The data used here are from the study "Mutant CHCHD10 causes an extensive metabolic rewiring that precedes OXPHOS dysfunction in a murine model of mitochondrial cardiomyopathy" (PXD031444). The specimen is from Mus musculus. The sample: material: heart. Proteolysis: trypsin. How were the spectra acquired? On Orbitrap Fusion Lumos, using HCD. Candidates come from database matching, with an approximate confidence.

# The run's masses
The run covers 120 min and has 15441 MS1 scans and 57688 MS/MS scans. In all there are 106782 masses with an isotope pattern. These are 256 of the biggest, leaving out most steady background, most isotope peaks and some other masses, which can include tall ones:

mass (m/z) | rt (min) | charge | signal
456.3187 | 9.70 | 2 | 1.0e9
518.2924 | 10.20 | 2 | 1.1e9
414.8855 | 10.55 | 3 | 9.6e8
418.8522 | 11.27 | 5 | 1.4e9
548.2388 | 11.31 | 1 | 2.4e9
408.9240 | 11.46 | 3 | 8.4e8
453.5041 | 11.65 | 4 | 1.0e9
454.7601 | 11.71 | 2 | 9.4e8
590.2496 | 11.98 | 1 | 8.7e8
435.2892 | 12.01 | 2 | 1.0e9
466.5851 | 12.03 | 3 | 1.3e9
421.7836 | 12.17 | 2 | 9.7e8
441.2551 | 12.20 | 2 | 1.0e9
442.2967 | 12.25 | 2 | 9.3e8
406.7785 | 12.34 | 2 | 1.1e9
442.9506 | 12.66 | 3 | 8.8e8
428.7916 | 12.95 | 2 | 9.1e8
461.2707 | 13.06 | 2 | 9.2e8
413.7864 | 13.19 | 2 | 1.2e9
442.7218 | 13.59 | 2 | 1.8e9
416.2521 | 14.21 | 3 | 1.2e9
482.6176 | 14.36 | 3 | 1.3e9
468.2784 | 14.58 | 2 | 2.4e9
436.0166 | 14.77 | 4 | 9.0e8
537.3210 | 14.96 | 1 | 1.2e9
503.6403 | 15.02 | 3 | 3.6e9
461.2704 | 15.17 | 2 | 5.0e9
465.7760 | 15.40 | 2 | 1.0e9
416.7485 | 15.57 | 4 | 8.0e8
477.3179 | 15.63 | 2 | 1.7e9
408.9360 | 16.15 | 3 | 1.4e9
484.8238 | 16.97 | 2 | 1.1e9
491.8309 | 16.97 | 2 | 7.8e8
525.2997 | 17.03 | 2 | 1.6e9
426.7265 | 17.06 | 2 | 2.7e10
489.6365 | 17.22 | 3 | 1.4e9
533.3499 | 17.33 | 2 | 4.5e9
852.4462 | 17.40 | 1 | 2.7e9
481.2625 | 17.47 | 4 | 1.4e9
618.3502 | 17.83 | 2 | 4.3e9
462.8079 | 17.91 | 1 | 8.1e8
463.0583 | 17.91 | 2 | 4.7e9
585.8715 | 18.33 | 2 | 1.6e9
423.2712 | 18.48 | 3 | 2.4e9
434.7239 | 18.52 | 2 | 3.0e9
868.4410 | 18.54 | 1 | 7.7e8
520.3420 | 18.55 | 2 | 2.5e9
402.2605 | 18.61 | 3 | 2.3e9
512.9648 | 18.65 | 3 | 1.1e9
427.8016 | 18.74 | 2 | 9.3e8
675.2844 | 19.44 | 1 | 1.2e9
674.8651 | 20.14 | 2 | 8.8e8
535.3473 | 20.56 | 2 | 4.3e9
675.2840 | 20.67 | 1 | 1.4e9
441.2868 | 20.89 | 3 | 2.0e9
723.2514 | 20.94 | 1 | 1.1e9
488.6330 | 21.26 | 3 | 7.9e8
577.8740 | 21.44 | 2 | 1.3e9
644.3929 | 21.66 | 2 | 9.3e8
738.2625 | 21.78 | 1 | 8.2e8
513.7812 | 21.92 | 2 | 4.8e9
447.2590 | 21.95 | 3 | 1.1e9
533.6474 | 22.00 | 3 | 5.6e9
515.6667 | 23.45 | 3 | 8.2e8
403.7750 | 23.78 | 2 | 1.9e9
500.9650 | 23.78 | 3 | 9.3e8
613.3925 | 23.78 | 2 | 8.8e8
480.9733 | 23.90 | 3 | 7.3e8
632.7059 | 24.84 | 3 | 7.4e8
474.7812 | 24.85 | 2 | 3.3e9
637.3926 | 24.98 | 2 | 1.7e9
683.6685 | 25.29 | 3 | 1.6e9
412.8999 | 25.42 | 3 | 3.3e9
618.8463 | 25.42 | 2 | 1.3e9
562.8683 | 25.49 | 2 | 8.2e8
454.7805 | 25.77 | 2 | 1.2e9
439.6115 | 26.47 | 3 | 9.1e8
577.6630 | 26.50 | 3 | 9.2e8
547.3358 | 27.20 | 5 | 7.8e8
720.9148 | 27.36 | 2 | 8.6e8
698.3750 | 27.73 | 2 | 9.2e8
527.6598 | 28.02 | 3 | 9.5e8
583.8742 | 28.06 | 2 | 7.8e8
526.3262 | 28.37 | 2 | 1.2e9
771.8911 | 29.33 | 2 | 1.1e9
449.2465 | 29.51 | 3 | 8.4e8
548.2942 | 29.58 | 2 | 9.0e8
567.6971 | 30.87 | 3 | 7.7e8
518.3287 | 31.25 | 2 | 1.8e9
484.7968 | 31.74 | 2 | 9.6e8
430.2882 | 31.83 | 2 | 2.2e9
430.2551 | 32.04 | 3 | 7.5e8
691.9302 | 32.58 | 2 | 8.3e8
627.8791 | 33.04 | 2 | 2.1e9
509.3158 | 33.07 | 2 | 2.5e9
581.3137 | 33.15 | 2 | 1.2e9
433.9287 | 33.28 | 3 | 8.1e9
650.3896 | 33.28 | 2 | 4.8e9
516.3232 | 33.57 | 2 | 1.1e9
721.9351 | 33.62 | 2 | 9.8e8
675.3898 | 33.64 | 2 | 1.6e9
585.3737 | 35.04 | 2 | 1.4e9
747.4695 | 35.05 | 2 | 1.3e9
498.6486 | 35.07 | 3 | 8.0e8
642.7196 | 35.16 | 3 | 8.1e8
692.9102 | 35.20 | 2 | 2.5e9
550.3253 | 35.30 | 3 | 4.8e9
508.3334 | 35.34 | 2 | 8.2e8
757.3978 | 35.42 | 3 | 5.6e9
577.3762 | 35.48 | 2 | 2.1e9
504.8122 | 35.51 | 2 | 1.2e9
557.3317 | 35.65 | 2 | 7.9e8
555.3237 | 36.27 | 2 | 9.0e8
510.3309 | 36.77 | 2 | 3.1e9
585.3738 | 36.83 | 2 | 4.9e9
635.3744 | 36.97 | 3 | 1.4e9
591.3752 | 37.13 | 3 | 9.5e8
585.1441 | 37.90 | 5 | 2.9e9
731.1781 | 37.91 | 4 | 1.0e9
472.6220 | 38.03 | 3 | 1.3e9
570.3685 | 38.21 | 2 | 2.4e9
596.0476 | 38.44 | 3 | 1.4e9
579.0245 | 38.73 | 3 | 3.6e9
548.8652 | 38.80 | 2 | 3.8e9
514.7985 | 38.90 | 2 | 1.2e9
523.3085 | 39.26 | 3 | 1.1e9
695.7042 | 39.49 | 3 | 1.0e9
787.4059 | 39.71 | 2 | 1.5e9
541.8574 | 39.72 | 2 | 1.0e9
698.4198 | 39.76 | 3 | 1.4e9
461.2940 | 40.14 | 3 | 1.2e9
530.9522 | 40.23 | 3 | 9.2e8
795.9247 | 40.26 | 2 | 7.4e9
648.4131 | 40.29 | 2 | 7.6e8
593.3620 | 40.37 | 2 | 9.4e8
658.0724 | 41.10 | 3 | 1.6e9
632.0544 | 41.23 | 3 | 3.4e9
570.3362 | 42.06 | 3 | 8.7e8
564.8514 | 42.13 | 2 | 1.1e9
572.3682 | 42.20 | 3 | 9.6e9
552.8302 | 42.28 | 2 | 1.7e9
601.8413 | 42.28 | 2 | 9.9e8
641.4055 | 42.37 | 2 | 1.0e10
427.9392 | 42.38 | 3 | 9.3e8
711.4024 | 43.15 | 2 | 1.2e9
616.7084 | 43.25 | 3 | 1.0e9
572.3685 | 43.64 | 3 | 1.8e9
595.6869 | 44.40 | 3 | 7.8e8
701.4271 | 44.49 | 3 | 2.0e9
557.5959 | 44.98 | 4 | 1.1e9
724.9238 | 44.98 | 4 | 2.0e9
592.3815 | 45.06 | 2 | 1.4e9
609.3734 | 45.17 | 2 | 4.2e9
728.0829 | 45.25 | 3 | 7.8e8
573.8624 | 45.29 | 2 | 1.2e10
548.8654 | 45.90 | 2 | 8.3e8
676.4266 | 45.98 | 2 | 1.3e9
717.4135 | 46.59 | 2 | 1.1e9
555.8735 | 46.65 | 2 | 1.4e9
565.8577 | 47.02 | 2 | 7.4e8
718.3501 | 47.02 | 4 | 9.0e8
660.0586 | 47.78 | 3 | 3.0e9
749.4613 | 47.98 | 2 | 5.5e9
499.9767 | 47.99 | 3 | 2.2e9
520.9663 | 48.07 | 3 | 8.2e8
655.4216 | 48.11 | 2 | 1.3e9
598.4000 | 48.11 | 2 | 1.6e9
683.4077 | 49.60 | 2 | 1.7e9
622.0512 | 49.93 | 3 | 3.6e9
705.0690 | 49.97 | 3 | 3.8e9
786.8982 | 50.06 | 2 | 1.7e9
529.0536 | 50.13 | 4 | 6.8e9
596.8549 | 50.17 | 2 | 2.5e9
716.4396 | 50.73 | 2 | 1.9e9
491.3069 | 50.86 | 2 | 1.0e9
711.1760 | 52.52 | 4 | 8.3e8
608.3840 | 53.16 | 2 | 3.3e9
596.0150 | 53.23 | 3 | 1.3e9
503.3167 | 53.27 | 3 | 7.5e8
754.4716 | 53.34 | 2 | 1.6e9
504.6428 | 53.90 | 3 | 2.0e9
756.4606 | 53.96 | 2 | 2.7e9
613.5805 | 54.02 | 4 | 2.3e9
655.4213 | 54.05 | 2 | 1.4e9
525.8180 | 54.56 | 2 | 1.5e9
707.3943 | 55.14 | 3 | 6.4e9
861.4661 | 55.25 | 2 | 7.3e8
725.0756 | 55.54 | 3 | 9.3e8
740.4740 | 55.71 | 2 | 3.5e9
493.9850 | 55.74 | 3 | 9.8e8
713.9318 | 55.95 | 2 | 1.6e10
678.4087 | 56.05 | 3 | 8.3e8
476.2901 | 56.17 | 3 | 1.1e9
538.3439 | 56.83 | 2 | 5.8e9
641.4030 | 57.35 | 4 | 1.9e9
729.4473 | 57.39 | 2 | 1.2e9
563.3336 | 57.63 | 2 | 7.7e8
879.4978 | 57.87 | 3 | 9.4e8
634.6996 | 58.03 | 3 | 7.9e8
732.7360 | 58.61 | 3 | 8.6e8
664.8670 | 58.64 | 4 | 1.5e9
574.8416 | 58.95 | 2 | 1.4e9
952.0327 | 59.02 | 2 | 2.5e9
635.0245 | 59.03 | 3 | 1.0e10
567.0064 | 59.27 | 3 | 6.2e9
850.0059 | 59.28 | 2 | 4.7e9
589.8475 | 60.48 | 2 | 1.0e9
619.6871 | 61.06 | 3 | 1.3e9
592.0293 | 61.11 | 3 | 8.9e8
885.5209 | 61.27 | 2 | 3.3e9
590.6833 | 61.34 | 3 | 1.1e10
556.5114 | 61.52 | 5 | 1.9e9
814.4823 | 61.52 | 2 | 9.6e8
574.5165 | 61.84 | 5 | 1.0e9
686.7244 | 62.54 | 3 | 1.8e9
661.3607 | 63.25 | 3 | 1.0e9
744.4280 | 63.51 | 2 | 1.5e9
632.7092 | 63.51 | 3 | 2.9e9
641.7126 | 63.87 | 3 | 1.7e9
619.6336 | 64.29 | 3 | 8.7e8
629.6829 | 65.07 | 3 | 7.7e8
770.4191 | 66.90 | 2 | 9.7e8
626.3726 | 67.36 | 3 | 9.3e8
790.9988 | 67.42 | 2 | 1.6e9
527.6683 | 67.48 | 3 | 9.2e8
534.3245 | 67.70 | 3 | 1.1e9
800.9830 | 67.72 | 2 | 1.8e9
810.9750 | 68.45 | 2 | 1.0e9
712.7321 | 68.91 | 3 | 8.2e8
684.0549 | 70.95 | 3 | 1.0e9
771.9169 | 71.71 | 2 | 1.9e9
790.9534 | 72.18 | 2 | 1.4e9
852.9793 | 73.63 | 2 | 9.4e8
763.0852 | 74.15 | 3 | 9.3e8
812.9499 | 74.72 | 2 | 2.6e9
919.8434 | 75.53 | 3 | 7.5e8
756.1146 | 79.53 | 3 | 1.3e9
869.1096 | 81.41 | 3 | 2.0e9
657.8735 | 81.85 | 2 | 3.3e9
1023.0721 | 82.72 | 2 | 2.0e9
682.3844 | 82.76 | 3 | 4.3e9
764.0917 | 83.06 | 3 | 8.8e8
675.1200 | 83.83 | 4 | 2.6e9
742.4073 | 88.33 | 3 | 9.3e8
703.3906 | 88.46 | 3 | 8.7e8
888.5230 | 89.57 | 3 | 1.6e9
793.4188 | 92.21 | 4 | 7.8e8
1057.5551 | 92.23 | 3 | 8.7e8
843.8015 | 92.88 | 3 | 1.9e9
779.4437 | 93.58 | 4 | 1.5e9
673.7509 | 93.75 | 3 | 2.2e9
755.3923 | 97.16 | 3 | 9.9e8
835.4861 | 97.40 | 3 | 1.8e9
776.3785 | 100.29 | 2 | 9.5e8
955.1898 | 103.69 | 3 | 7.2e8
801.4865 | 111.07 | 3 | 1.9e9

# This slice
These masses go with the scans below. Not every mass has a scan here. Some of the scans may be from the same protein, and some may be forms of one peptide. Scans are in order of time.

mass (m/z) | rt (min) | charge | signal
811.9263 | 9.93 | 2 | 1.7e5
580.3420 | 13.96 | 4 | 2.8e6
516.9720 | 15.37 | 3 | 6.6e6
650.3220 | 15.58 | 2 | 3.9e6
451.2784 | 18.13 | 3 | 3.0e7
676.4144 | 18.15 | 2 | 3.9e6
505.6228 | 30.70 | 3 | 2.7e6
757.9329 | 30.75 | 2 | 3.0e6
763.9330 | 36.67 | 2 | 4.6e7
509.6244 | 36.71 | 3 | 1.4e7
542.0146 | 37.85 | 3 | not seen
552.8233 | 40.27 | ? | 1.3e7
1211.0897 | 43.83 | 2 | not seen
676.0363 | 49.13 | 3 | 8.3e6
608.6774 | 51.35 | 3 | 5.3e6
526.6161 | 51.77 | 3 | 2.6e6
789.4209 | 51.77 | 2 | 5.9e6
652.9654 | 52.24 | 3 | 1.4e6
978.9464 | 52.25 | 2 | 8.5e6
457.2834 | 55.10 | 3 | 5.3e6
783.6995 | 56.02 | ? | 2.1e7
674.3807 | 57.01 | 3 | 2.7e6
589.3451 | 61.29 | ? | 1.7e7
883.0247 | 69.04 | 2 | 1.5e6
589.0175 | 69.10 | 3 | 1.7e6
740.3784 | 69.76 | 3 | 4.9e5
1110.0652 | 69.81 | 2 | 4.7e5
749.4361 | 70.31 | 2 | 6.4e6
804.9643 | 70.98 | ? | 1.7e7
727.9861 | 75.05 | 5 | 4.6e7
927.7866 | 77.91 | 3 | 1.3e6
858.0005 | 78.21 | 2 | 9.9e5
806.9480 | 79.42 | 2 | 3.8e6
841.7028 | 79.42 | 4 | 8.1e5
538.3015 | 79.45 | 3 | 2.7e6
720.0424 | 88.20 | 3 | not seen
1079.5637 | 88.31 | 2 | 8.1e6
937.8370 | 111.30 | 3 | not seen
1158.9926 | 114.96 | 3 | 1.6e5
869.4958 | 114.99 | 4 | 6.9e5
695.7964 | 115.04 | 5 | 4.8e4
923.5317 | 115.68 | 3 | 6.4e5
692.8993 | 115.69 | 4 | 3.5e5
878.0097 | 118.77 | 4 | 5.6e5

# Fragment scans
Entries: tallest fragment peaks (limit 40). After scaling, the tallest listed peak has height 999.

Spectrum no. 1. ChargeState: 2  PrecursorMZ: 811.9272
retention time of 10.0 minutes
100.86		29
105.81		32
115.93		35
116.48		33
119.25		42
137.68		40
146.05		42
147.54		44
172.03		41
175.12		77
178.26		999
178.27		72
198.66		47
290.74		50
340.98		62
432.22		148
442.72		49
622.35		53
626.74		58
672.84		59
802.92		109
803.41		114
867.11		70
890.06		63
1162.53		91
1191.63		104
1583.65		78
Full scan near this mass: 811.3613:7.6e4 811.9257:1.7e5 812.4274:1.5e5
Rank 1: no confident match

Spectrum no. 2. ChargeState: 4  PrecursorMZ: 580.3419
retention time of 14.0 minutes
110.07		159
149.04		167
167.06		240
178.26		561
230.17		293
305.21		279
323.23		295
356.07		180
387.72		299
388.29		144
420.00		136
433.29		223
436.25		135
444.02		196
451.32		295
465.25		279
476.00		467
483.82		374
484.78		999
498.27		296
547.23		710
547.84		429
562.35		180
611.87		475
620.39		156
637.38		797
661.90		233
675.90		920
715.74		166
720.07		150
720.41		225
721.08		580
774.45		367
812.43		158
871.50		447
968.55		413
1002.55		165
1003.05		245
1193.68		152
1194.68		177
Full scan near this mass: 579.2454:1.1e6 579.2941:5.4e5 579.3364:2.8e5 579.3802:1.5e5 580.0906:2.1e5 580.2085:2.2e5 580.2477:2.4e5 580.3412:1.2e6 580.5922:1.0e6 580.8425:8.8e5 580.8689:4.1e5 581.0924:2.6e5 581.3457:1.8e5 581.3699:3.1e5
Rank 1: (+304.21)-QK(+304.21)TQQQPPHGEK(+304.21)
Confidence in the match: near certain, 99%
From: Valine--tRNA ligase (Vars1, Q9Z1Q9)
Assigned peaks: 110.07 [imm H] | 305.21 [tag ion] | 387.72 [y4^2] | 433.29 [b2^2] | 436.25 [y5^2] | 451.32 [y1] | 483.82 [b3^2] | 484.78 [y6^2] | 547.84 [b4^2] | 562.35 [y2-H2O] | 611.87 [b5^2] | 637.38 [y3] | 675.90 [b6^2] | 774.45 [y4] | 871.50 [y5] | 968.55 [y6]

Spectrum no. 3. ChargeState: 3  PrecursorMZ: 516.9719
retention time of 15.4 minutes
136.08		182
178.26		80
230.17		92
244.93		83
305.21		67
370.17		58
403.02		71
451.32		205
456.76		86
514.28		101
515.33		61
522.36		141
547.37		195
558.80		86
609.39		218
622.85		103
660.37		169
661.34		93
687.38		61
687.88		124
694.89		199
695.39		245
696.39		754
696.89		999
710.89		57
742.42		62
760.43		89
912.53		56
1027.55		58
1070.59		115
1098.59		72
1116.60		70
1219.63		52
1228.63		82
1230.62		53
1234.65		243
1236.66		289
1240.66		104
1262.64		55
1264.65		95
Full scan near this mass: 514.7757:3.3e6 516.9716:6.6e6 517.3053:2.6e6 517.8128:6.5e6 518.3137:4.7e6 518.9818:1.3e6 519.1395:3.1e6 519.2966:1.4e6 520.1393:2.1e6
Rank 1: (+304.21)-RAASSYSAK(+304.21)
Confidence in the match: very likely, 90%
From: Valine--tRNA ligase (Vars1, Q9Z1Q9)
Assigned peaks: 136.08 [imm Y] | 305.21 [tag ion] | 451.32 [y1] | 514.28 [b7^2] | 515.33 [b2-NH3] | 522.36 [y2] | 609.39 [y3] | 760.43 [b5-NH3] | 1027.55 [b7] | 1070.59 [a8] | 1098.59 [b8]

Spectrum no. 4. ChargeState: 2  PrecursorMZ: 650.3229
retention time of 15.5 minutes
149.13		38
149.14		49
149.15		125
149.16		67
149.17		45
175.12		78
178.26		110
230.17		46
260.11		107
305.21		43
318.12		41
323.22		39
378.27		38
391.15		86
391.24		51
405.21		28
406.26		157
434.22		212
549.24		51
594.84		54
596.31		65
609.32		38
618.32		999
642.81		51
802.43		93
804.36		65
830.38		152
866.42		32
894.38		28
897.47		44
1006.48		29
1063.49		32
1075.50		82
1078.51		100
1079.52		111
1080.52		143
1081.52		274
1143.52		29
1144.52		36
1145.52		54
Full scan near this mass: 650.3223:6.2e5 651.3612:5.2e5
Rank 1: (+304.21)-TPM(+15.99)TDVC(+57.02)R
Confidence in the match: near certain, 98%
From: Laminin subunit beta-1 (Lamb1, P02469)
Assigned peaks: 175.12 [y1] | 305.21 [tag ion] | 318.12 [y2-NH3] | 378.27 [a1] | 406.26 [b1] | 434.22 [y3] | 549.24 [y4] | 618.32 [precursor-CH4SO^2] | 802.43 [b5-CH4SO] | 830.38 [y7-CH4SO] | 866.42 [b5] | 894.38 [y7]

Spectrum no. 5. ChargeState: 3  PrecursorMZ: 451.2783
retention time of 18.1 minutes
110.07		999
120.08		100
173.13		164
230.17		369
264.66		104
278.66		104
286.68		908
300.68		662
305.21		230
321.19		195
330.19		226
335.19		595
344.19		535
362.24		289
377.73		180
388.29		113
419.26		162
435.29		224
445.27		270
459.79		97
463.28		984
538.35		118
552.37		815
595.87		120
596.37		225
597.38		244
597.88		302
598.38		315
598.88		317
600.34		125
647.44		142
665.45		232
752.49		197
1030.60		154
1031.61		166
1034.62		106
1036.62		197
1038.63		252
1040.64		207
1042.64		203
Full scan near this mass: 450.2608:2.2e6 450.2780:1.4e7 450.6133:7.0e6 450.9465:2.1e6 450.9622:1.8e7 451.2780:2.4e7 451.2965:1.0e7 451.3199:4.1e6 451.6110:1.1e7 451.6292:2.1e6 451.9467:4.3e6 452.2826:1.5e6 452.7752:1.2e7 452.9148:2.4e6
Rank 1: (+304.21)-GTHSLTK(+304.21)
Confidence in the match: near certain, 99%
From: Cystatin-C (Cst3, P21460)
Assigned peaks: 110.07 [imm H] | 300.68 [b3^2] | 305.21 [tag ion] | 335.19 [b4-H2O^2] | 344.19 [b4^2] | 362.24 [b1] | 435.29 [a2] | 445.27 [y5^2] | 463.28 [b2] | 552.37 [y2] | 600.34 [b3] | 647.44 [y3-H2O] | 665.45 [y3] | 752.49 [y4]

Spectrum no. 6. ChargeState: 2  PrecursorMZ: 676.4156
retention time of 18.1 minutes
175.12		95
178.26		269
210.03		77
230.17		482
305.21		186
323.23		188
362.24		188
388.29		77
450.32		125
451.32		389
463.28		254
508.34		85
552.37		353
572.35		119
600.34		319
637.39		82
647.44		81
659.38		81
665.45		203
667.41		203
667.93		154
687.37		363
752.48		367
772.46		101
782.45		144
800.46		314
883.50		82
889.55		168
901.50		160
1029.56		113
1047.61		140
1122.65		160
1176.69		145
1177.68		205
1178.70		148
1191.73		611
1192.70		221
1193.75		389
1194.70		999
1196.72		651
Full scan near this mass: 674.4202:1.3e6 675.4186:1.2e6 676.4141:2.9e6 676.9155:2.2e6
Same neutral mass as scan 5, at another charge and at about the same time. Shared peaks include scan 5's b1, b2, b3, y2, y3 and y4.
Rank 1: (+304.21)-GTHSLTK(+304.21)
Confidence in the match: near certain, 99%
From: Cystatin-C (Cst3, P21460)
Assigned peaks: 305.21 [tag ion] | 362.24 [b1] | 451.32 [y1] | 463.28 [b2] | 552.37 [y2] | 572.35 [a3] | 600.34 [b3] | 647.44 [y3-H2O] | 659.38 [a4] | 665.45 [y3] | 667.41 [precursor-H2O^2] | 687.37 [b4] | 752.48 [y4] | 772.46 [a5] | 782.45 [b5-H2O] | 800.46 [b5] | 883.50 [b6-H2O] | 889.55 [y5] | 901.50 [b6]

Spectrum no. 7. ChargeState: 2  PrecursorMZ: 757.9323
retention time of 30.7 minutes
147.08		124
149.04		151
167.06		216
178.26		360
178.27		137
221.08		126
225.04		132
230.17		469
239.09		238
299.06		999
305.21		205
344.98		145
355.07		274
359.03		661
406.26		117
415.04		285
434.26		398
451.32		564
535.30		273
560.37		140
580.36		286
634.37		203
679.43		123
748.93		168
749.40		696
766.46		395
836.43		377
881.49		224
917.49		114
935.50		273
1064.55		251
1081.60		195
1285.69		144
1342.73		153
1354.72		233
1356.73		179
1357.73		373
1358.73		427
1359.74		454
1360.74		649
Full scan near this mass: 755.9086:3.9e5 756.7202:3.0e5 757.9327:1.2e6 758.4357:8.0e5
Rank 1: (+304.21)-ETVDSVEK(+304.21)
Confidence in the match: near certain, 99%
From: Laminin subunit beta-1 (Lamb1, P02469)
Assigned peaks: 305.21 [tag ion] | 406.26 [a1] | 434.26 [b1] | 451.32 [y1] | 535.30 [b2] | 580.36 [y2] | 634.37 [b3] | 679.43 [y3] | 748.93 [precursor-H2O^2] | 749.40 [b4] | 766.46 [y4] | 836.43 [b5] | 881.49 [y5] | 917.49 [b6-H2O] | 935.50 [b6] | 1064.55 [b7] | 1081.60 [y7]

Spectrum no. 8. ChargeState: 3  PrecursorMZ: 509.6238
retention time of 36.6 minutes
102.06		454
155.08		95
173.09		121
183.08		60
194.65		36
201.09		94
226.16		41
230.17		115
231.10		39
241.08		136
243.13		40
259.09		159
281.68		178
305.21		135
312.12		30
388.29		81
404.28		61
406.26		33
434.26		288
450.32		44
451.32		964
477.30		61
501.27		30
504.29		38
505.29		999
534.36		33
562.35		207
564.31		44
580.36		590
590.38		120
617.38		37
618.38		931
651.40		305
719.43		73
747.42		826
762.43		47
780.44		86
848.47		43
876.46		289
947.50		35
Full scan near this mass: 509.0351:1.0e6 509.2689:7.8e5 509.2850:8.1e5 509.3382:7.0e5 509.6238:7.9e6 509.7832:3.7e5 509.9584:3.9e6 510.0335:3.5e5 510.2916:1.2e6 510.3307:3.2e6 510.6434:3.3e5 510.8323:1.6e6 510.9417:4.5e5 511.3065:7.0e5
Rank 1: (+304.21)-EALEEAEK(+304.21)
Confidence in the match: near certain, 99%
From: Laminin subunit beta-1 (Lamb1, P02469)
Assigned peaks: 102.06 [imm E] | 173.09 [int. EA-CO] | 183.08 [int. EA-H2O] | 201.09 [int. EA] | 226.16 [y1^2] | 231.10 [int. EE-CO] | 241.08 [int. EE-H2O] | 243.13 [int. LE] | 259.09 [int. EE] | 281.68 [y2-H2O^2] | 305.21 [tag ion] | 406.26 [a1] | 434.26 [b1] | 451.32 [y1] | 477.30 [a2] | 505.29 [b2] | 562.35 [y2-H2O] | 580.36 [y2] | 590.38 [a3] | 618.38 [b3] | 651.40 [y3] | 719.43 [a4] | 747.42 [b4] | 762.43 [y4-H2O] | 780.44 [y4] | 848.47 [a5] | 876.46 [b5] | 947.50 [b6]

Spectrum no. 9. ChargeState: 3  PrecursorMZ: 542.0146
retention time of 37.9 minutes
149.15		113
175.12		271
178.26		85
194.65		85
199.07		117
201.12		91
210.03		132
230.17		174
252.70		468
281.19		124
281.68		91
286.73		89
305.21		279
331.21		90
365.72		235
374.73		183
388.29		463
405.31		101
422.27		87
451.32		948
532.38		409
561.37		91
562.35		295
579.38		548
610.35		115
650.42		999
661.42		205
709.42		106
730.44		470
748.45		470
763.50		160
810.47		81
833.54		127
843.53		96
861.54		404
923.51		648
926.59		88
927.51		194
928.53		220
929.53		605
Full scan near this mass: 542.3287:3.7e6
Rank 1: K(+304.21)VESLIAQK(+304.21)
Confidence in the match: very likely, 95%
From: Laminin subunit beta-1 (Lamb1, P02469)
Assigned peaks: 201.12 [int. SL] | 281.68 [y2-NH3^2] | 305.21 [tag ion] | 331.21 [b3^2] | 365.72 [b4-H2O^2] | 374.73 [b4^2] | 405.31 [a1] | 422.27 [b5-H2O^2] | 451.32 [y1] | 532.38 [b2] | 561.37 [y2-H2O] | 562.35 [y2-NH3] | 579.38 [y2] | 650.42 [y3] | 661.42 [b3] | 730.44 [b4-H2O] | 748.45 [b4] | 763.50 [y4] | 833.54 [a5] | 843.53 [b5-H2O] | 861.54 [b5]

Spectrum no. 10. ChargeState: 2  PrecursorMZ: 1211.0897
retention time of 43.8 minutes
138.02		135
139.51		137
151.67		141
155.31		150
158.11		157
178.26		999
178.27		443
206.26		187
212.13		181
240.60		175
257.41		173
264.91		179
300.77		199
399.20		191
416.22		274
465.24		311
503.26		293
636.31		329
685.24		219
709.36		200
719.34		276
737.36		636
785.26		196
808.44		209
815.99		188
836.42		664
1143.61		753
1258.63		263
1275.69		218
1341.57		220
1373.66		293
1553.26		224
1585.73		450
Rank 1: (+304.21)-C(+57.02)GNTVPDDDNQVVSLSPGSR
Confidence in the match: very likely, 90%
From: Laminin subunit beta-1 (Lamb1, P02469)
Assigned peaks: 399.20 [y4-NH3] | 416.22 [y4] | 465.24 [b1] | 503.26 [y5] | 636.31 [b3] | 685.24 [int. PDDDNQ] | 709.36 [a4] | 719.34 [b4-H2O] | 737.36 [b4] | 836.42 [b5] | 1143.61 [y11] | 1258.63 [y12] | 1373.66 [y13] | 1585.73 [y15]

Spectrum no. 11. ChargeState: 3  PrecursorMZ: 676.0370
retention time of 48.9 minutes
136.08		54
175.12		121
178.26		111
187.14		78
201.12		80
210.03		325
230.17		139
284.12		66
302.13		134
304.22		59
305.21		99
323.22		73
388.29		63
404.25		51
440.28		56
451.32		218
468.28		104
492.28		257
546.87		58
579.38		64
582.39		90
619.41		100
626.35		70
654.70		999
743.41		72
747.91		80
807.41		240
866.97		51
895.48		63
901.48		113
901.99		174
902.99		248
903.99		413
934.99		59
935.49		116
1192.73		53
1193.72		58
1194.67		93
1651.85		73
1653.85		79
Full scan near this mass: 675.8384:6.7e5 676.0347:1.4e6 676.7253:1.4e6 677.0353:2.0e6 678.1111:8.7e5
Rank 1: (+304.21)-YFQM(+15.99)SLEAEK(+304.21)R
Confidence in the match: very likely, 90%
From: Laminin subunit beta-1 (Lamb1, P02469)
Assigned peaks: 136.08 [imm Y] | 175.12 [y1] | 304.22 [y2^2] | 305.21 [tag ion] | 404.25 [y4^2] | 440.28 [a1] | 468.28 [b1] | 654.70 [precursor-CH4SO^3] | 743.41 [b3]

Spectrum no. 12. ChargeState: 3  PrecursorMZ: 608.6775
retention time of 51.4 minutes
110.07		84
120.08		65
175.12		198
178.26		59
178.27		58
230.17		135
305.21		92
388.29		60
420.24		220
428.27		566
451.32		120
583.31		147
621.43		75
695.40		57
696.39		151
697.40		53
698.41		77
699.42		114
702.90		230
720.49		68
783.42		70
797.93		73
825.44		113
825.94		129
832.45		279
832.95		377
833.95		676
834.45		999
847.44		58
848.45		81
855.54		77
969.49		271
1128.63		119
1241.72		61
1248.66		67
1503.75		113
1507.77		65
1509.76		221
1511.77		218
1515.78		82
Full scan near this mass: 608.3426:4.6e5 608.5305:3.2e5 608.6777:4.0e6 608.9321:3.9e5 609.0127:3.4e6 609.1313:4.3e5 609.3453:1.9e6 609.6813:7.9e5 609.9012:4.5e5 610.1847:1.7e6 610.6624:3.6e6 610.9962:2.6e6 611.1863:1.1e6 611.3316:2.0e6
Rank 1: (+304.21)-DYLSADTFK(+304.21)R
Confidence in the match: near certain, 99%
From: Endoplasmic reticulum aminopeptidase 1 (Erap1, Q9EQH2)
Assigned peaks: 120.08 [imm F] | 175.12 [y1] | 305.21 [tag ion] | 420.24 [b1] | 428.27 [y4^2] | 583.31 [b2] | 696.39 [b3] | 702.90 [y9^2] | 783.42 [b4] | 855.54 [y4] | 969.49 [b6] | 1128.63 [y7] | 1241.72 [y8]

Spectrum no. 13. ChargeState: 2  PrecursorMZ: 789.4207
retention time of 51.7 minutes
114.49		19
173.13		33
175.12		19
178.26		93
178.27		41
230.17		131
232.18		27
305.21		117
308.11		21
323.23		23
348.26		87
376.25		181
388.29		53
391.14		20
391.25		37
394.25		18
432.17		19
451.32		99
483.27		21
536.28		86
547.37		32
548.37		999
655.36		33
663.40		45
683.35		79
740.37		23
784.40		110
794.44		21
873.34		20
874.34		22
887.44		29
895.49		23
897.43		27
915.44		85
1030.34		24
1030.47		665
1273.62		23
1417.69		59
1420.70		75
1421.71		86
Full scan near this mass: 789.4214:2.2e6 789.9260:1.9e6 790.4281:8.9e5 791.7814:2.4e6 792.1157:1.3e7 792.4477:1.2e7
Rank 1: (+304.21)-AC(+57.02)FTMDPK(+304.21)
Confidence in the match: near certain, 99%
From: Valine--tRNA ligase (Vars1, Q9Z1Q9)
Assigned peaks: 305.21 [tag ion] | 308.11 [int. C(+57.02)F] | 348.26 [a1] | 376.25 [b1] | 451.32 [y1] | 536.28 [b2] | 548.37 [y2] | 655.36 [a3] | 663.40 [y3] | 683.35 [b3] | 784.40 [b4] | 794.44 [y4] | 887.44 [a5] | 895.49 [y5] | 897.43 [b5-H2O] | 915.44 [b5] | 1030.47 [b6]

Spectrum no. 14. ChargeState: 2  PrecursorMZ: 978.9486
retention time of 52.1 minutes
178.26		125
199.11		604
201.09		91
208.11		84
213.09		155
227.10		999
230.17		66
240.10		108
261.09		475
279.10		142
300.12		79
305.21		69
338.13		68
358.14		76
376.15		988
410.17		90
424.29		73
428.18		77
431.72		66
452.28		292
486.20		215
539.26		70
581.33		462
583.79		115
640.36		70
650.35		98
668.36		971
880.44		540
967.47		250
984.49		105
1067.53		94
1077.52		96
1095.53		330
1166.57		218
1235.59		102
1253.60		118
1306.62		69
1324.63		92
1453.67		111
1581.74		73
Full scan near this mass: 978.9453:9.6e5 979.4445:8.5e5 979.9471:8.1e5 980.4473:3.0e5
Rank 1: (+304.21)-FESPDSQASAEQPEM
Confidence in the match: near certain, 99%
From: Vacuolar protein sorting-associated protein 26A (Vps26a, P40336)
Assigned peaks: 199.11 [int. PE-CO] | 201.09 [int. AE] | 213.09 [int. PD] | 227.10 [int. PE] | 261.09 [y2-H2O] | 279.10 [y2] | 300.12 [int. SPD] | 305.21 [tag ion] | 358.14 [y3-H2O] | 376.15 [y3] | 424.29 [a1] | 428.18 [int. PDSQ] | 452.28 [b1] | 486.20 [y4-H2O] | 581.33 [b2] | 640.36 [a3] | 650.35 [b3-H2O] | 668.36 [b3] | 880.44 [b5] | 967.47 [b6] | 1067.53 [a7] | 1077.52 [b7-H2O] | 1095.53 [b7] | 1166.57 [b8] | 1235.59 [b9-H2O] | 1253.60 [b9] | 1306.62 [b10-H2O] | 1324.63 [b10] | 1453.67 [b11] | 1581.74 [b12]

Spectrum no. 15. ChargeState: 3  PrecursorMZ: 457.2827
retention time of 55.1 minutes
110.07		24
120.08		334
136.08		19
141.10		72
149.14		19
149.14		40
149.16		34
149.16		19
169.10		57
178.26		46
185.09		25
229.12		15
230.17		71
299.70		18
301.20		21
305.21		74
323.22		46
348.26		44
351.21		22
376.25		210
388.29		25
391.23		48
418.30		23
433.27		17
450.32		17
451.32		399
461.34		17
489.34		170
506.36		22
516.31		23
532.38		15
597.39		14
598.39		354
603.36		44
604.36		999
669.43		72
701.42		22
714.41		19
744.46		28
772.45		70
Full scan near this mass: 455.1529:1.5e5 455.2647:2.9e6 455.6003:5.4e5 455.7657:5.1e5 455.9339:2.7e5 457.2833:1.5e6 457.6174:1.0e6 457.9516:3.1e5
Rank 1: (+304.21)-ALDPAFK(+304.21)
Confidence in the match: near certain, 99%
From: Laminin subunit beta-1 (Lamb1, P02469)
Assigned peaks: 120.08 [imm F] | 141.10 [int. PA-CO] | 169.10 [int. PA] | 229.12 [int. LD] | 299.70 [y2^2] | 305.21 [tag ion] | 348.26 [a1] | 376.25 [b1] | 451.32 [y1] | 461.34 [a2] | 489.34 [b2] | 598.39 [y2] | 604.36 [b3] | 669.43 [y3] | 701.42 [b4] | 744.46 [a5] | 772.45 [b5]

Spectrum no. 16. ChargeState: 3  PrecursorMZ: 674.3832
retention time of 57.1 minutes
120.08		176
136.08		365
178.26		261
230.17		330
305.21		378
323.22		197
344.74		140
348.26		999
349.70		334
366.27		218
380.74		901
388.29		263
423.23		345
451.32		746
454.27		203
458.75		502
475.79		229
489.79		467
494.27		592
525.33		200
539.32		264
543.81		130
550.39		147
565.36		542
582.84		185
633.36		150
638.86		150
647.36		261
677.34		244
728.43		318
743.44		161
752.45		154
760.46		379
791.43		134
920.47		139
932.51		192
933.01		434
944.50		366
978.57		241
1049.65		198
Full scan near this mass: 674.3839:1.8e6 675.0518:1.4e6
Rank 1: (+304.21)-RALDFAVSEYNK(+304.21)
Confidence in the match: near certain, 99%
From: Cystatin-C (Cst3, P21460)
Assigned peaks: 120.08 [imm F] | 136.08 [imm Y] | 305.21 [tag ion] | 323.22 [b3^2] | 380.74 [b4^2] | 451.32 [y1] | 454.27 [b5^2] | 489.79 [b6^2] | 539.32 [b7^2] | 565.36 [y2] | 582.84 [b8^2] | 647.36 [b9^2] | 728.43 [y3] | 743.44 [b4-NH3] | 760.46 [b4] | 944.50 [y5] | 978.57 [b6]

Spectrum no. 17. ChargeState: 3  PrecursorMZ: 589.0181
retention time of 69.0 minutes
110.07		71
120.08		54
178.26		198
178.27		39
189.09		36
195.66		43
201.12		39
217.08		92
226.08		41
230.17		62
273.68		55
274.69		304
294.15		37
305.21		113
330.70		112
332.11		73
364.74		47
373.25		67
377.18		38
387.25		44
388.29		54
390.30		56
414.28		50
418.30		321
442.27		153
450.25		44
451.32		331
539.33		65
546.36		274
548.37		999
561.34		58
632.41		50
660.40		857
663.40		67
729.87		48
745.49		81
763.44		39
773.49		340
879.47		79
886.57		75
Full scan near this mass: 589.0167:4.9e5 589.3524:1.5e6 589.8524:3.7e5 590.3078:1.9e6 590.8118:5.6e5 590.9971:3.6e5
Rank 1: (+304.21)-IQNILSEDPK(+304.21)
Confidence in the match: near certain, 99%
From: Serum paraoxonase/arylesterase 1 (Pon1, P52430)
Assigned peaks: 189.09 [int. SE-CO] | 201.12 [int. LS] | 217.08 [int. SE] | 274.69 [y2^2] | 305.21 [tag ion] | 332.11 [int. SED] | 390.30 [a1] | 418.30 [b1] | 451.32 [y1] | 546.36 [b2] | 548.37 [y2] | 632.41 [a3] | 660.40 [b3] | 663.40 [y3] | 745.49 [a4] | 773.49 [b4] | 879.47 [y5] | 886.57 [b5]

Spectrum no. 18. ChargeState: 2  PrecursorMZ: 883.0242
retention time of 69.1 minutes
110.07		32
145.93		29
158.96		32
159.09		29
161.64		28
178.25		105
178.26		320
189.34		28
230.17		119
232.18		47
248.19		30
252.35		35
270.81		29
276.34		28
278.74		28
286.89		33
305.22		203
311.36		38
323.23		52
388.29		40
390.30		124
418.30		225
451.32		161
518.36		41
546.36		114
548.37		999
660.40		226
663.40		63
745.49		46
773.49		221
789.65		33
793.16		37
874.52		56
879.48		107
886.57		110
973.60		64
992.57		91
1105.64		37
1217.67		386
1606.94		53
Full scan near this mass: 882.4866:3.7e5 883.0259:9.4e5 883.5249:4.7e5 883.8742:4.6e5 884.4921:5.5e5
Same neutral mass as scan 17, at another charge and at about the same time. The peaks in common include scan 17's b2, b3, b4, b5, y1, y2, y3 and y5.
Rank 1: (+304.21)-IQNILSEDPK(+304.21)
Confidence in the match: near certain, 99%
From: Serum paraoxonase/arylesterase 1 (Pon1, P52430)
Assigned peaks: 305.22 [tag ion] | 390.30 [a1] | 418.30 [b1] | 451.32 [y1] | 518.36 [a2] | 546.36 [b2] | 548.37 [y2] | 660.40 [b3] | 663.40 [y3] | 745.49 [a4] | 773.49 [b4] | 874.52 [precursor-NH3^2] | 879.48 [y5] | 886.57 [b5] | 973.60 [b6] | 992.57 [y6] | 1105.64 [y7] | 1217.67 [b8]

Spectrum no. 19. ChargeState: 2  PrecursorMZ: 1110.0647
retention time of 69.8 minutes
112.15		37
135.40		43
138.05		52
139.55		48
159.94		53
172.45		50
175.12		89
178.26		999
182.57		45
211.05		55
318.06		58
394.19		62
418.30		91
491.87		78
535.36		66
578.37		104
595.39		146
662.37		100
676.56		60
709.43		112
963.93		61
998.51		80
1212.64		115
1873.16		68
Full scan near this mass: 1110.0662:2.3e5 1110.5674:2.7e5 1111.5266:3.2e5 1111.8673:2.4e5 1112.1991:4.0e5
Rank 1: (+304.21)-LEDTEDTLC(+57.02)ENPPLLR
Confidence in the match: very likely, 90%
From: CD180 antigen (Cd180, Q62192)
Assigned peaks: 175.12 [y1] | 418.30 [b1] | 578.37 [y5-NH3] | 595.39 [y5] | 662.37 [b3] | 709.43 [y6] | 998.51 [y8] | 1212.64 [y10]

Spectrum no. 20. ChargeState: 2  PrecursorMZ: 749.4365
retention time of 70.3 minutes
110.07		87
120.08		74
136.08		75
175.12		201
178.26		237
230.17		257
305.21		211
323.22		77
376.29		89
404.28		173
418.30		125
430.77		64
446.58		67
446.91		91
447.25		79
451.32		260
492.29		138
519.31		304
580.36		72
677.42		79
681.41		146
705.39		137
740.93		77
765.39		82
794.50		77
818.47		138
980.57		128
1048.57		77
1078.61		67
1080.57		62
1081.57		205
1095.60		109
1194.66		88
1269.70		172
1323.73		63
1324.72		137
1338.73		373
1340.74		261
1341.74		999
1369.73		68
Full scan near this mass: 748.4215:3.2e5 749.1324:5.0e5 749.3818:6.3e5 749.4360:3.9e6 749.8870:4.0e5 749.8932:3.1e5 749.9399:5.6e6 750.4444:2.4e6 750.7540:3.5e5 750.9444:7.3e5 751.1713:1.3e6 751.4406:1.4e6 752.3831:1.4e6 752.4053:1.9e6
Rank 1: (+304.21)-LSATVTEAFVR
Confidence in the match: very likely, 90%
From: Valine--tRNA ligase (Vars1, Q9Z1Q9)
Assigned peaks: 120.08 [imm F] | 175.12 [y1] | 305.21 [tag ion] | 418.30 [b1] | 492.29 [y4] | 677.42 [b4] | 1080.57 [y10]
Another precursor seems to contribute: (+304.21)-VDWLTEK(+304.21) (2+), giving 451.32 [y1] | 519.31 [b2] | 580.36 [y2] | 681.41 [y3] | 705.39 [b3] | 794.50 [y4] | 818.47 [b4] | 980.57 [y5] | 1095.60 [y6]

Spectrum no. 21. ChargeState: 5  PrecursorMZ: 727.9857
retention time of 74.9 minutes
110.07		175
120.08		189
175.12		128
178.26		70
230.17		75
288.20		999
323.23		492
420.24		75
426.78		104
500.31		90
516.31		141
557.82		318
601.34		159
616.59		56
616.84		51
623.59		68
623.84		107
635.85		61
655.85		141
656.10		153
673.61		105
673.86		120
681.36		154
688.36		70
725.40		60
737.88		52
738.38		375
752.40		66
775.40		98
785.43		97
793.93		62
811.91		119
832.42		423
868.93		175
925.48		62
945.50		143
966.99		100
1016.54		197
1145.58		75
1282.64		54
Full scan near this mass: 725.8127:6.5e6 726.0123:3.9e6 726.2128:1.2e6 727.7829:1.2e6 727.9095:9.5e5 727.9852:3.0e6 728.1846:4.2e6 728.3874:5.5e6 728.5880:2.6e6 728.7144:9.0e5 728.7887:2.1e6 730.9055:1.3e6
Rank 1: unknown

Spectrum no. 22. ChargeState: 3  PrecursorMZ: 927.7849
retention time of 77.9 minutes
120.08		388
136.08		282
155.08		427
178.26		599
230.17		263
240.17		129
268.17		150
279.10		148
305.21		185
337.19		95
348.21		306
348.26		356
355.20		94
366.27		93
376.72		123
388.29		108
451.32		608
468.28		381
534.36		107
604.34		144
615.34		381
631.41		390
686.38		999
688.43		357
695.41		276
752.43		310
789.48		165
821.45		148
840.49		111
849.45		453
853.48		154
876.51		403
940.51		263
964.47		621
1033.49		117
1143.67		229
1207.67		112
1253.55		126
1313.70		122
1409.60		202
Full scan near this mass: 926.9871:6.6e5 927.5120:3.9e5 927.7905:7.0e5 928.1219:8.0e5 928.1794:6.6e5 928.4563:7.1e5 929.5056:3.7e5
Rank 1: (+304.21)-YFAYDC(+57.02)ESSFPGISTGPM(+15.99)K(+304.21)
Confidence in the match: near certain, 99%
From: Laminin subunit beta-1 (Lamb1, P02469)
Assigned peaks: 120.08 [imm F] | 136.08 [imm Y] | 155.08 [int. PG] | 268.17 [int. PGI] | 279.10 [int. YD] | 305.21 [tag ion] | 348.21 [y3^2] | 355.20 [int. PGIS] | 376.72 [y4^2] | 451.32 [y1] | 468.28 [b1] | 534.36 [y2-CH4SO] | 604.34 [y9^2] | 615.34 [b2] | 631.41 [y3-CH4SO] | 686.38 [b3] | 688.43 [y4-CH4SO] | 695.41 [y3] | 752.43 [y4] | 789.48 [y5-CH4SO] | 821.45 [a4] | 849.45 [b4] | 853.48 [y5] | 876.51 [y6-CH4SO] | 940.51 [y6] | 964.47 [b5] | 1143.67 [y9-CH4SO] | 1207.67 [y9] | 1253.55 [b7] | 1409.60 [b9-H2O]

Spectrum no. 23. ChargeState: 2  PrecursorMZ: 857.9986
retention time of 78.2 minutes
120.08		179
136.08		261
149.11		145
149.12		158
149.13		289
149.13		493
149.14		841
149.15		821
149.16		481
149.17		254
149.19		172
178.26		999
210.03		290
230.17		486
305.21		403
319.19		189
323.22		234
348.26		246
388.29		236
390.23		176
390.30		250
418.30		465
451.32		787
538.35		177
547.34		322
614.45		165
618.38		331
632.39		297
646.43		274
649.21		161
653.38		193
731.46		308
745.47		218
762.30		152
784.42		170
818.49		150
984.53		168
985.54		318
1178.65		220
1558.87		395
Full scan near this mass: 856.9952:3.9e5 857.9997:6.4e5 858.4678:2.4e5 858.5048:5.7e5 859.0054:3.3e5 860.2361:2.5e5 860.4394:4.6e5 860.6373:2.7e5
Rank 1: (+304.21)-LEAISIMDSK(+304.21)
Confidence in the match: near certain, 99%
From: Valine--tRNA ligase (Vars1, Q9Z1Q9)
Assigned peaks: 305.21 [tag ion] | 390.30 [a1] | 418.30 [b1] | 451.32 [y1] | 538.35 [y2] | 547.34 [b2] | 618.38 [b3] | 653.38 [y3] | 731.46 [b4] | 784.42 [y4] | 818.49 [b5] | 984.53 [y6]

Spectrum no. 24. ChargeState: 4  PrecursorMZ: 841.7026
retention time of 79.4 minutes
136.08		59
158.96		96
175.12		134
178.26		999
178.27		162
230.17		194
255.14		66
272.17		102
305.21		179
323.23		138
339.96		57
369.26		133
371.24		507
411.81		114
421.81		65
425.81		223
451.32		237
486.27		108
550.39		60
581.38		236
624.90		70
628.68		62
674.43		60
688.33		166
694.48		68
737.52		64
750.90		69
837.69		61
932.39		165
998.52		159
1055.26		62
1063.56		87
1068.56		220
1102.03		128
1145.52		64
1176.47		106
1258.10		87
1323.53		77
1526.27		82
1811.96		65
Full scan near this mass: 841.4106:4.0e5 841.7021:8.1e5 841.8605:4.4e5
Rank 1: (+304.21)-K(+304.21)LPVDSVFNK(+304.21)FEDEDSDDVPR
Confidence in the match: near certain, 99%
From: RNA-binding protein 25 (Rbm25, B2RY56)
Assigned peaks: 175.12 [y1] | 255.14 [y2-NH3] | 272.17 [y2] | 305.21 [tag ion] | 369.26 [b1^2] | 371.24 [y3] | 425.81 [b2^2] | 486.27 [y4] | 581.38 [b5^2] | 624.90 [b6^2] | 674.43 [b7^2] | 688.33 [y6] | 737.52 [b1] | 932.39 [y8] | 998.52 [b18^3] | 1102.03 [y16^2] | 1176.47 [y10] | 1323.53 [y11]

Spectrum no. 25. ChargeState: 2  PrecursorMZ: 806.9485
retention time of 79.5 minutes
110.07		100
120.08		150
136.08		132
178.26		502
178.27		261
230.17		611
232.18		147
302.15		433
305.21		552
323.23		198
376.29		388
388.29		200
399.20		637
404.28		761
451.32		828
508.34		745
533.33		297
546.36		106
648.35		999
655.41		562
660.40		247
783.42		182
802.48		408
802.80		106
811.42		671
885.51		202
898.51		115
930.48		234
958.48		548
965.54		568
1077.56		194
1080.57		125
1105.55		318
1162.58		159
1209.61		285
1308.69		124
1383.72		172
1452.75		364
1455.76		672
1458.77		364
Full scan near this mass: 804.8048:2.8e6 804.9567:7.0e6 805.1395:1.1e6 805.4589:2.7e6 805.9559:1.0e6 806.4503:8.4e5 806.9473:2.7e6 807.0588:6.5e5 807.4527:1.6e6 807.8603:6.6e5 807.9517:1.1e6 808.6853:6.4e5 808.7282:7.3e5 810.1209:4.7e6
Rank 1: (+304.21)-VEDYFFGK(+304.21)
Confidence in the match: near certain, 99%
From: Endoplasmic reticulum aminopeptidase 1 (Erap1, Q9EQH2)
Assigned peaks: 120.08 [imm F] | 136.08 [imm Y] | 305.21 [tag ion] | 376.29 [a1] | 404.28 [b1] | 451.32 [y1] | 508.34 [y2] | 533.33 [b2] | 648.35 [b3] | 655.41 [y3] | 783.42 [a4] | 802.48 [y4] | 811.42 [b4] | 930.48 [a5] | 958.48 [b5] | 965.54 [y5] | 1077.56 [a6] | 1080.57 [y6] | 1105.55 [b6] | 1162.58 [b7] | 1209.61 [y7]

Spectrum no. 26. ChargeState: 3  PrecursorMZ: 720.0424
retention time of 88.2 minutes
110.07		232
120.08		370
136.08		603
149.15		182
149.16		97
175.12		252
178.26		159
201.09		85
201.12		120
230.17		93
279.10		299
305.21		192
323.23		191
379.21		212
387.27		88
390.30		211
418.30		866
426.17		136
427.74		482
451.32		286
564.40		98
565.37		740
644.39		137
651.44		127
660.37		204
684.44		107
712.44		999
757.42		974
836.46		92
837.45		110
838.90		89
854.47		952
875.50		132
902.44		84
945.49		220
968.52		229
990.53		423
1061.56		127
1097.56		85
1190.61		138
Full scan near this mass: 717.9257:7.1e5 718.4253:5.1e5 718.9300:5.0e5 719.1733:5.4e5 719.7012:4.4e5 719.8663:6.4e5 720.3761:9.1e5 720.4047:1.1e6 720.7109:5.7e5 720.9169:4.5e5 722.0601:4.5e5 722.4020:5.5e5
Rank 1: (+304.21)-IFFYDAENPPGSEVLR
Confidence in the match: near certain, 99%
From: Serum paraoxonase/arylesterase 1 (Pon1, P52430)
Assigned peaks: 120.08 [imm F] | 136.08 [imm Y] | 175.12 [y1] | 201.09 [int. AE] | 279.10 [int. YD] | 305.21 [tag ion] | 379.21 [y7^2] | 387.27 [y3] | 390.30 [a1] | 418.30 [b1] | 426.17 [int. FYD] | 427.74 [y8^2] | 565.37 [b2] | 660.37 [y6] | 684.44 [a3] | 712.44 [b3] | 757.42 [y7] | 836.46 [y8-H2O] | 837.45 [y8-NH3] | 854.47 [y8] | 875.50 [b4] | 968.52 [y9] | 990.53 [b5] | 1061.56 [b6] | 1097.56 [y10] | 1190.61 [b7]

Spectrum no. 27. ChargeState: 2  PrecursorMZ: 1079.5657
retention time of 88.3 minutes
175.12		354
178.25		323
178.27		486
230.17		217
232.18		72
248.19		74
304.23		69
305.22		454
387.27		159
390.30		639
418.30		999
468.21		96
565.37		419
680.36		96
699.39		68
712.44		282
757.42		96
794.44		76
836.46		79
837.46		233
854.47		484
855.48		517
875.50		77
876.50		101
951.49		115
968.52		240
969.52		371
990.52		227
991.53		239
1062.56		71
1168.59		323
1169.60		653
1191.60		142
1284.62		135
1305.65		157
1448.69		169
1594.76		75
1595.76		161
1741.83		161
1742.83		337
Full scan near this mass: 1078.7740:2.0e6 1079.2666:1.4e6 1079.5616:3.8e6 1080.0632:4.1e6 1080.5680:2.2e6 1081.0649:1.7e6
The same neutral mass as scan 26, in a different charge state and at about the same time. Recurring here: that scan's b3, b4, b5, y1, y3, y7, y8 and y9.
Rank 1: (+304.21)-IFFYDAENPPGSEVLR
Confidence in the match: near certain, 99%
From: Serum paraoxonase/arylesterase 1 (Pon1, P52430)
Assigned peaks: 175.12 [y1] | 305.22 [tag ion] | 387.27 [y3] | 390.30 [a1] | 418.30 [b1] | 468.21 [int. PPGSE] | 565.37 [b2] | 712.44 [b3] | 757.42 [y7] | 836.46 [y8-H2O] | 837.46 [y8-NH3] | 854.47 [y8] | 855.48 [y8 M+1] | 875.50 [b4] | 951.49 [y9-NH3] | 968.52 [y9] | 990.52 [b5] | 991.53 [b5 M+1] | 1168.59 [y11]

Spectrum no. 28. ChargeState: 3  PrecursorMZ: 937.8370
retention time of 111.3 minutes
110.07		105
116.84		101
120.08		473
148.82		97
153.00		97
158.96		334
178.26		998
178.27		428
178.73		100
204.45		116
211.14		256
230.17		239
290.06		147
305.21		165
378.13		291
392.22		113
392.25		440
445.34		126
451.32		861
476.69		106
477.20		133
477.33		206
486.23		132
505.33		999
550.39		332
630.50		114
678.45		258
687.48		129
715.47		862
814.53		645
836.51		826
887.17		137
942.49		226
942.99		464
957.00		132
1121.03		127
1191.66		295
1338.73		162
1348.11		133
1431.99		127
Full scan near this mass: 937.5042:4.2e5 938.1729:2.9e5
Rank 1: (+304.21)-SLPIVFDDFVDM(+15.99)EFGTGAVK(+304.21)
Confidence in the match: very likely, 90%
From: Valine--tRNA ligase (Vars1, Q9Z1Q9)
Assigned peaks: 120.08 [imm F] | 211.14 [int. LP] | 305.21 [tag ion] | 378.13 [int. FDD] | 392.25 [b1] | 451.32 [y1] | 477.20 [int. VFDD] | 477.33 [a2] | 505.33 [b2] | 550.39 [y2] | 678.45 [y4] | 715.47 [b4] | 814.53 [b5] | 836.51 [y6] | 1191.66 [b8] | 1338.73 [b9]

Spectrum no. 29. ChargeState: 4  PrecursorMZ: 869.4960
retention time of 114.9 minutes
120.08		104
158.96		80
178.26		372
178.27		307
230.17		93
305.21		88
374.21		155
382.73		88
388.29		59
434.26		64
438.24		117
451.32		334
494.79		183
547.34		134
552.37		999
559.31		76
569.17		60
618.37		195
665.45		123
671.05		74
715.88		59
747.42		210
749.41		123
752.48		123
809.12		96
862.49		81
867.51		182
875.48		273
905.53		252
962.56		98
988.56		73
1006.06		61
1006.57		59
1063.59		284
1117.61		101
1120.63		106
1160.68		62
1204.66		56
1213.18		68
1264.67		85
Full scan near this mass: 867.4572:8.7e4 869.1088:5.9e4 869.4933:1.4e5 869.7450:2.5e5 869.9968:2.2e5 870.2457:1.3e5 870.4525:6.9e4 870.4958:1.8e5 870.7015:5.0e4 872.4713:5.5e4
Rank 1: (+304.21)-ELAEQLEFIK(+304.21)NSDIQGALDSITK(+304.21)
Confidence in the match: near certain, 99%
From: Laminin subunit beta-1 (Lamb1, P02469)
Assigned peaks: 120.08 [imm F] | 305.21 [tag ion] | 434.26 [b1] | 451.32 [y1] | 547.34 [b2] | 552.37 [y2] | 618.37 [b3] | 665.45 [y3] | 747.42 [b4] | 749.41 [int. K(+304.21)NSD] | 752.48 [y4] | 867.51 [y5] | 875.48 [b5] | 905.53 [b10^2] | 962.56 [b11^2] | 988.56 [b6] | 1063.59 [b13^2] | 1117.61 [b7] | 1264.67 [b8]

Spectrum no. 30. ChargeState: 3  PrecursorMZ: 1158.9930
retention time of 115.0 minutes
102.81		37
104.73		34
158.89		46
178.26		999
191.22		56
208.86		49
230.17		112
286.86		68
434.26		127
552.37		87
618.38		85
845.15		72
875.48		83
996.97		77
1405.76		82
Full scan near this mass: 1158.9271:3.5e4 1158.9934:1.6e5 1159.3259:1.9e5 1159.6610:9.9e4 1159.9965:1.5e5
The same neutral mass as scan 29, in a different charge state and at about the same time. Recurring here: that scan's b1, b3, b5 and y2.
Rank 1: (+304.21)-ELAEQLEFIK(+304.21)NSDIQGALDSITK(+304.21)
Confidence in the match: toss-up, 60%
From: Laminin subunit beta-1 (Lamb1, P02469), if the peptide is right
Assigned peaks: 434.26 [b1] | 552.37 [y2] | 618.38 [b3] | 875.48 [b5] | 1405.76 [b20^2]

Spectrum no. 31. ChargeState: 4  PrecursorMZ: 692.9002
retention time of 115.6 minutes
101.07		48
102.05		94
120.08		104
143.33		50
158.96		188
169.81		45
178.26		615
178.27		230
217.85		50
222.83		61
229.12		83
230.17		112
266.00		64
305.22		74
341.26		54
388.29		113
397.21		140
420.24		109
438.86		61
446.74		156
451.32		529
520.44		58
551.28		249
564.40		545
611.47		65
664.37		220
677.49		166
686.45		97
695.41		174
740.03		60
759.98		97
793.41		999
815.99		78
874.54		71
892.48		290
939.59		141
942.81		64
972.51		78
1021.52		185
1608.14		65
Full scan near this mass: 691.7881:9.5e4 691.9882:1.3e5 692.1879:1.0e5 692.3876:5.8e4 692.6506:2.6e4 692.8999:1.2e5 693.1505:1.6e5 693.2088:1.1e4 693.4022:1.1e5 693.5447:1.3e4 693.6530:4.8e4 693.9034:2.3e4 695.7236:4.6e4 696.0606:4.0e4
Rank 1: (+304.21)-DMIEVETQFK(+304.21)DFLLK(+304.21)
Confidence in the match: near certain, 99%
From: Endoplasmic reticulum aminopeptidase 1 (Erap1, Q9EQH2)
Assigned peaks: 101.07 [imm Q] | 102.05 [imm E] | 120.08 [imm F] | 229.12 [int. EV] | 305.22 [tag ion] | 420.24 [b1] | 451.32 [y1] | 551.28 [b2] | 564.40 [y2] | 664.37 [b3] | 677.49 [y3] | 686.45 [y6^2] | 695.41 [int. FK(+304.21)D] | 759.98 [y7^2] | 793.41 [b4] | 874.54 [y9^2] | 892.48 [b5] | 939.59 [y5] | 1021.52 [b6]

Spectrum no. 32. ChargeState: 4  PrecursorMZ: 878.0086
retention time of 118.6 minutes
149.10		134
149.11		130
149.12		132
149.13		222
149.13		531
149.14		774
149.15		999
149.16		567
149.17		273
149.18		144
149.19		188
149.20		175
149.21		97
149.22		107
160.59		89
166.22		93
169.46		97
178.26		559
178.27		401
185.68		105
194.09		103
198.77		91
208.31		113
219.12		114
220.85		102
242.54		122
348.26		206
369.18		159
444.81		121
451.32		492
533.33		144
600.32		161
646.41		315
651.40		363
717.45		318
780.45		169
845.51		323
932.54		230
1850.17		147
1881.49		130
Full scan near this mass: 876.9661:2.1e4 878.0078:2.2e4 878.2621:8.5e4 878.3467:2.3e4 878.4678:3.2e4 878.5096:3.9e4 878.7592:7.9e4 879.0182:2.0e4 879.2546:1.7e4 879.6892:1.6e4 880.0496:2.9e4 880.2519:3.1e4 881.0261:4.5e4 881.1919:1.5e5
Rank 1: (+304.21)-DILAQSPAAEPLK(+304.21)NIGILFEEAEK(+304.21)
Confidence in the match: very likely, 90%
From: Laminin subunit beta-1 (Lamb1, P02469)
Assigned peaks: 369.18 [int. PAAE] | 451.32 [y1] | 533.33 [b2] | 646.41 [b3] | 651.40 [y3] | 717.45 [b4] | 780.45 [y4] | 845.51 [b5] | 932.54 [b6]

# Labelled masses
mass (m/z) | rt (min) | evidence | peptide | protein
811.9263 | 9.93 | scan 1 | unknown | -
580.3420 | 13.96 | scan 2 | (+304.21)-QK(+304.21)TQQQPPHGEK(+304.21) | Vars1
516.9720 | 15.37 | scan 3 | (+304.21)-RAASSYSAK(+304.21) | Vars1
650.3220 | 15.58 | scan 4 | (+304.21)-TPM(+15.99)TDVC(+57.02)R | Lamb1
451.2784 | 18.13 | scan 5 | (+304.21)-GTHSLTK(+304.21) | Cst3
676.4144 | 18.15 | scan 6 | (+304.21)-GTHSLTK(+304.21) | Cst3
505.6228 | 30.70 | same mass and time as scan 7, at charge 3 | (+304.21)-ETVDSVEK(+304.21) | Lamb1
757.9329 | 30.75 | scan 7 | (+304.21)-ETVDSVEK(+304.21) | Lamb1
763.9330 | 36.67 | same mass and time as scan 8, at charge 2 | (+304.21)-EALEEAEK(+304.21) | Lamb1
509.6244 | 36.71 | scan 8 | (+304.21)-EALEEAEK(+304.21) | Lamb1
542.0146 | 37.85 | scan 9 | K(+304.21)VESLIAQK(+304.21) | Lamb1
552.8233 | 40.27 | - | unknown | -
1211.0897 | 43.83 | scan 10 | (+304.21)-C(+57.02)GNTVPDDDNQVVSLSPGSR | Lamb1
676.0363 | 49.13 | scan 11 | (+304.21)-YFQM(+15.99)SLEAEK(+304.21)R | Lamb1
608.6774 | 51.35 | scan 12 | (+304.21)-DYLSADTFK(+304.21)R | Erap1
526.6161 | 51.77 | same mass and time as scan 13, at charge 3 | (+304.21)-AC(+57.02)FTMDPK(+304.21) | Vars1
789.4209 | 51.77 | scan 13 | (+304.21)-AC(+57.02)FTMDPK(+304.21) | Vars1
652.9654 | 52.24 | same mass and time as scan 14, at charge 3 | (+304.21)-FESPDSQASAEQPEM | Vps26a
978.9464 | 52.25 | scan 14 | (+304.21)-FESPDSQASAEQPEM | Vps26a
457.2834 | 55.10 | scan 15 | (+304.21)-ALDPAFK(+304.21) | Lamb1
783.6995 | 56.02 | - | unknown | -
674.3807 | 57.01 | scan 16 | (+304.21)-RALDFAVSEYNK(+304.21) | Cst3
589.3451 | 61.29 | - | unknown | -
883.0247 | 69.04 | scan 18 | (+304.21)-IQNILSEDPK(+304.21) | Pon1
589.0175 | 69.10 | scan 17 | (+304.21)-IQNILSEDPK(+304.21) | Pon1
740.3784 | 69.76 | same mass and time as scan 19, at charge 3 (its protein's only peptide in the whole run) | (+304.21)-LEDTEDTLC(+57.02)ENPPLLR | Cd180 (rests on one peptide)
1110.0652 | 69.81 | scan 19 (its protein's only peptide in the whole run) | (+304.21)-LEDTEDTLC(+57.02)ENPPLLR | Cd180 (rests on one peptide)
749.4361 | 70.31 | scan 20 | (+304.21)-LSATVTEAFVR | Vars1
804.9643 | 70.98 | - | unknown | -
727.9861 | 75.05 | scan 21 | unknown | -
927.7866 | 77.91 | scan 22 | (+304.21)-YFAYDC(+57.02)ESSFPGISTGPM(+15.99)K(+304.21) | Lamb1
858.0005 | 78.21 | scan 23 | (+304.21)-LEAISIMDSK(+304.21) | Vars1
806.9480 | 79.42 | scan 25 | (+304.21)-VEDYFFGK(+304.21) | Erap1
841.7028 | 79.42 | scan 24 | (+304.21)-K(+304.21)LPVDSVFNK(+304.21)FEDEDSDDVPR | Rbm25
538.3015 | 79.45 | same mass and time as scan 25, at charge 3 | (+304.21)-VEDYFFGK(+304.21) | Erap1
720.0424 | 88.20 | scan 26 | (+304.21)-IFFYDAENPPGSEVLR | Pon1
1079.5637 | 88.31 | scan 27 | (+304.21)-IFFYDAENPPGSEVLR | Pon1
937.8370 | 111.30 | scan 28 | (+304.21)-SLPIVFDDFVDM(+15.99)EFGTGAVK(+304.21) | Vars1
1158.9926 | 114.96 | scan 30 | (+304.21)-ELAEQLEFIK(+304.21)NSDIQGALDSITK(+304.21) (uncertain) | Lamb1, if the peptide is right
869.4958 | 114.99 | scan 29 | (+304.21)-ELAEQLEFIK(+304.21)NSDIQGALDSITK(+304.21) | Lamb1
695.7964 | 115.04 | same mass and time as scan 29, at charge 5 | (+304.21)-ELAEQLEFIK(+304.21)NSDIQGALDSITK(+304.21) | Lamb1
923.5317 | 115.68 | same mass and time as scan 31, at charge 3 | (+304.21)-DMIEVETQFK(+304.21)DFLLK(+304.21) | Erap1
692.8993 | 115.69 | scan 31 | (+304.21)-DMIEVETQFK(+304.21)DFLLK(+304.21) | Erap1
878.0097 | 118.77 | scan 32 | (+304.21)-DILAQSPAAEPLK(+304.21)NIGILFEEAEK(+304.21) | Lamb1

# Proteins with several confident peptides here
- Scans 2, 3, 13, 20, 23 and 28: 6 peptides of Valine--tRNA ligase (Vars1, Q9Z1Q9). These scans cover residues 251-262, 442-460, 571-590, 608-617 and 1221-1229 of its 1263 residues.
- Scans 4, 7, 8, 9, 10, 11, 15, 22, 29 and 32: 10 peptides of Laminin subunit beta-1 (Lamb1, P02469). These scans cover residues 165-183, 209-215, 643-662, 749-756, 1218-1225, 1232-1255, 1301-1334, 1597-1604 and 1700-1708 of its 1786 residues. Scan 30 may belong here too.
- Scans 5, 6 and 16: 2 peptides of Cystatin-C (Cst3, P21460). These scans cover residues 45-56 and 128-134 of its 140 residues.
- Scans 12, 25 and 31: 3 peptides of Endoplasmic reticulum aminopeptidase 1 (Erap1, Q9EQH2). These scans cover residues 385-392, 439-448 and 680-694 of its 930 residues.
- Scans 17, 18, 26 and 27: 2 peptides of Serum paraoxonase/arylesterase 1 (Pon1, P52430). These scans cover residues 291-316 of its 355 residues.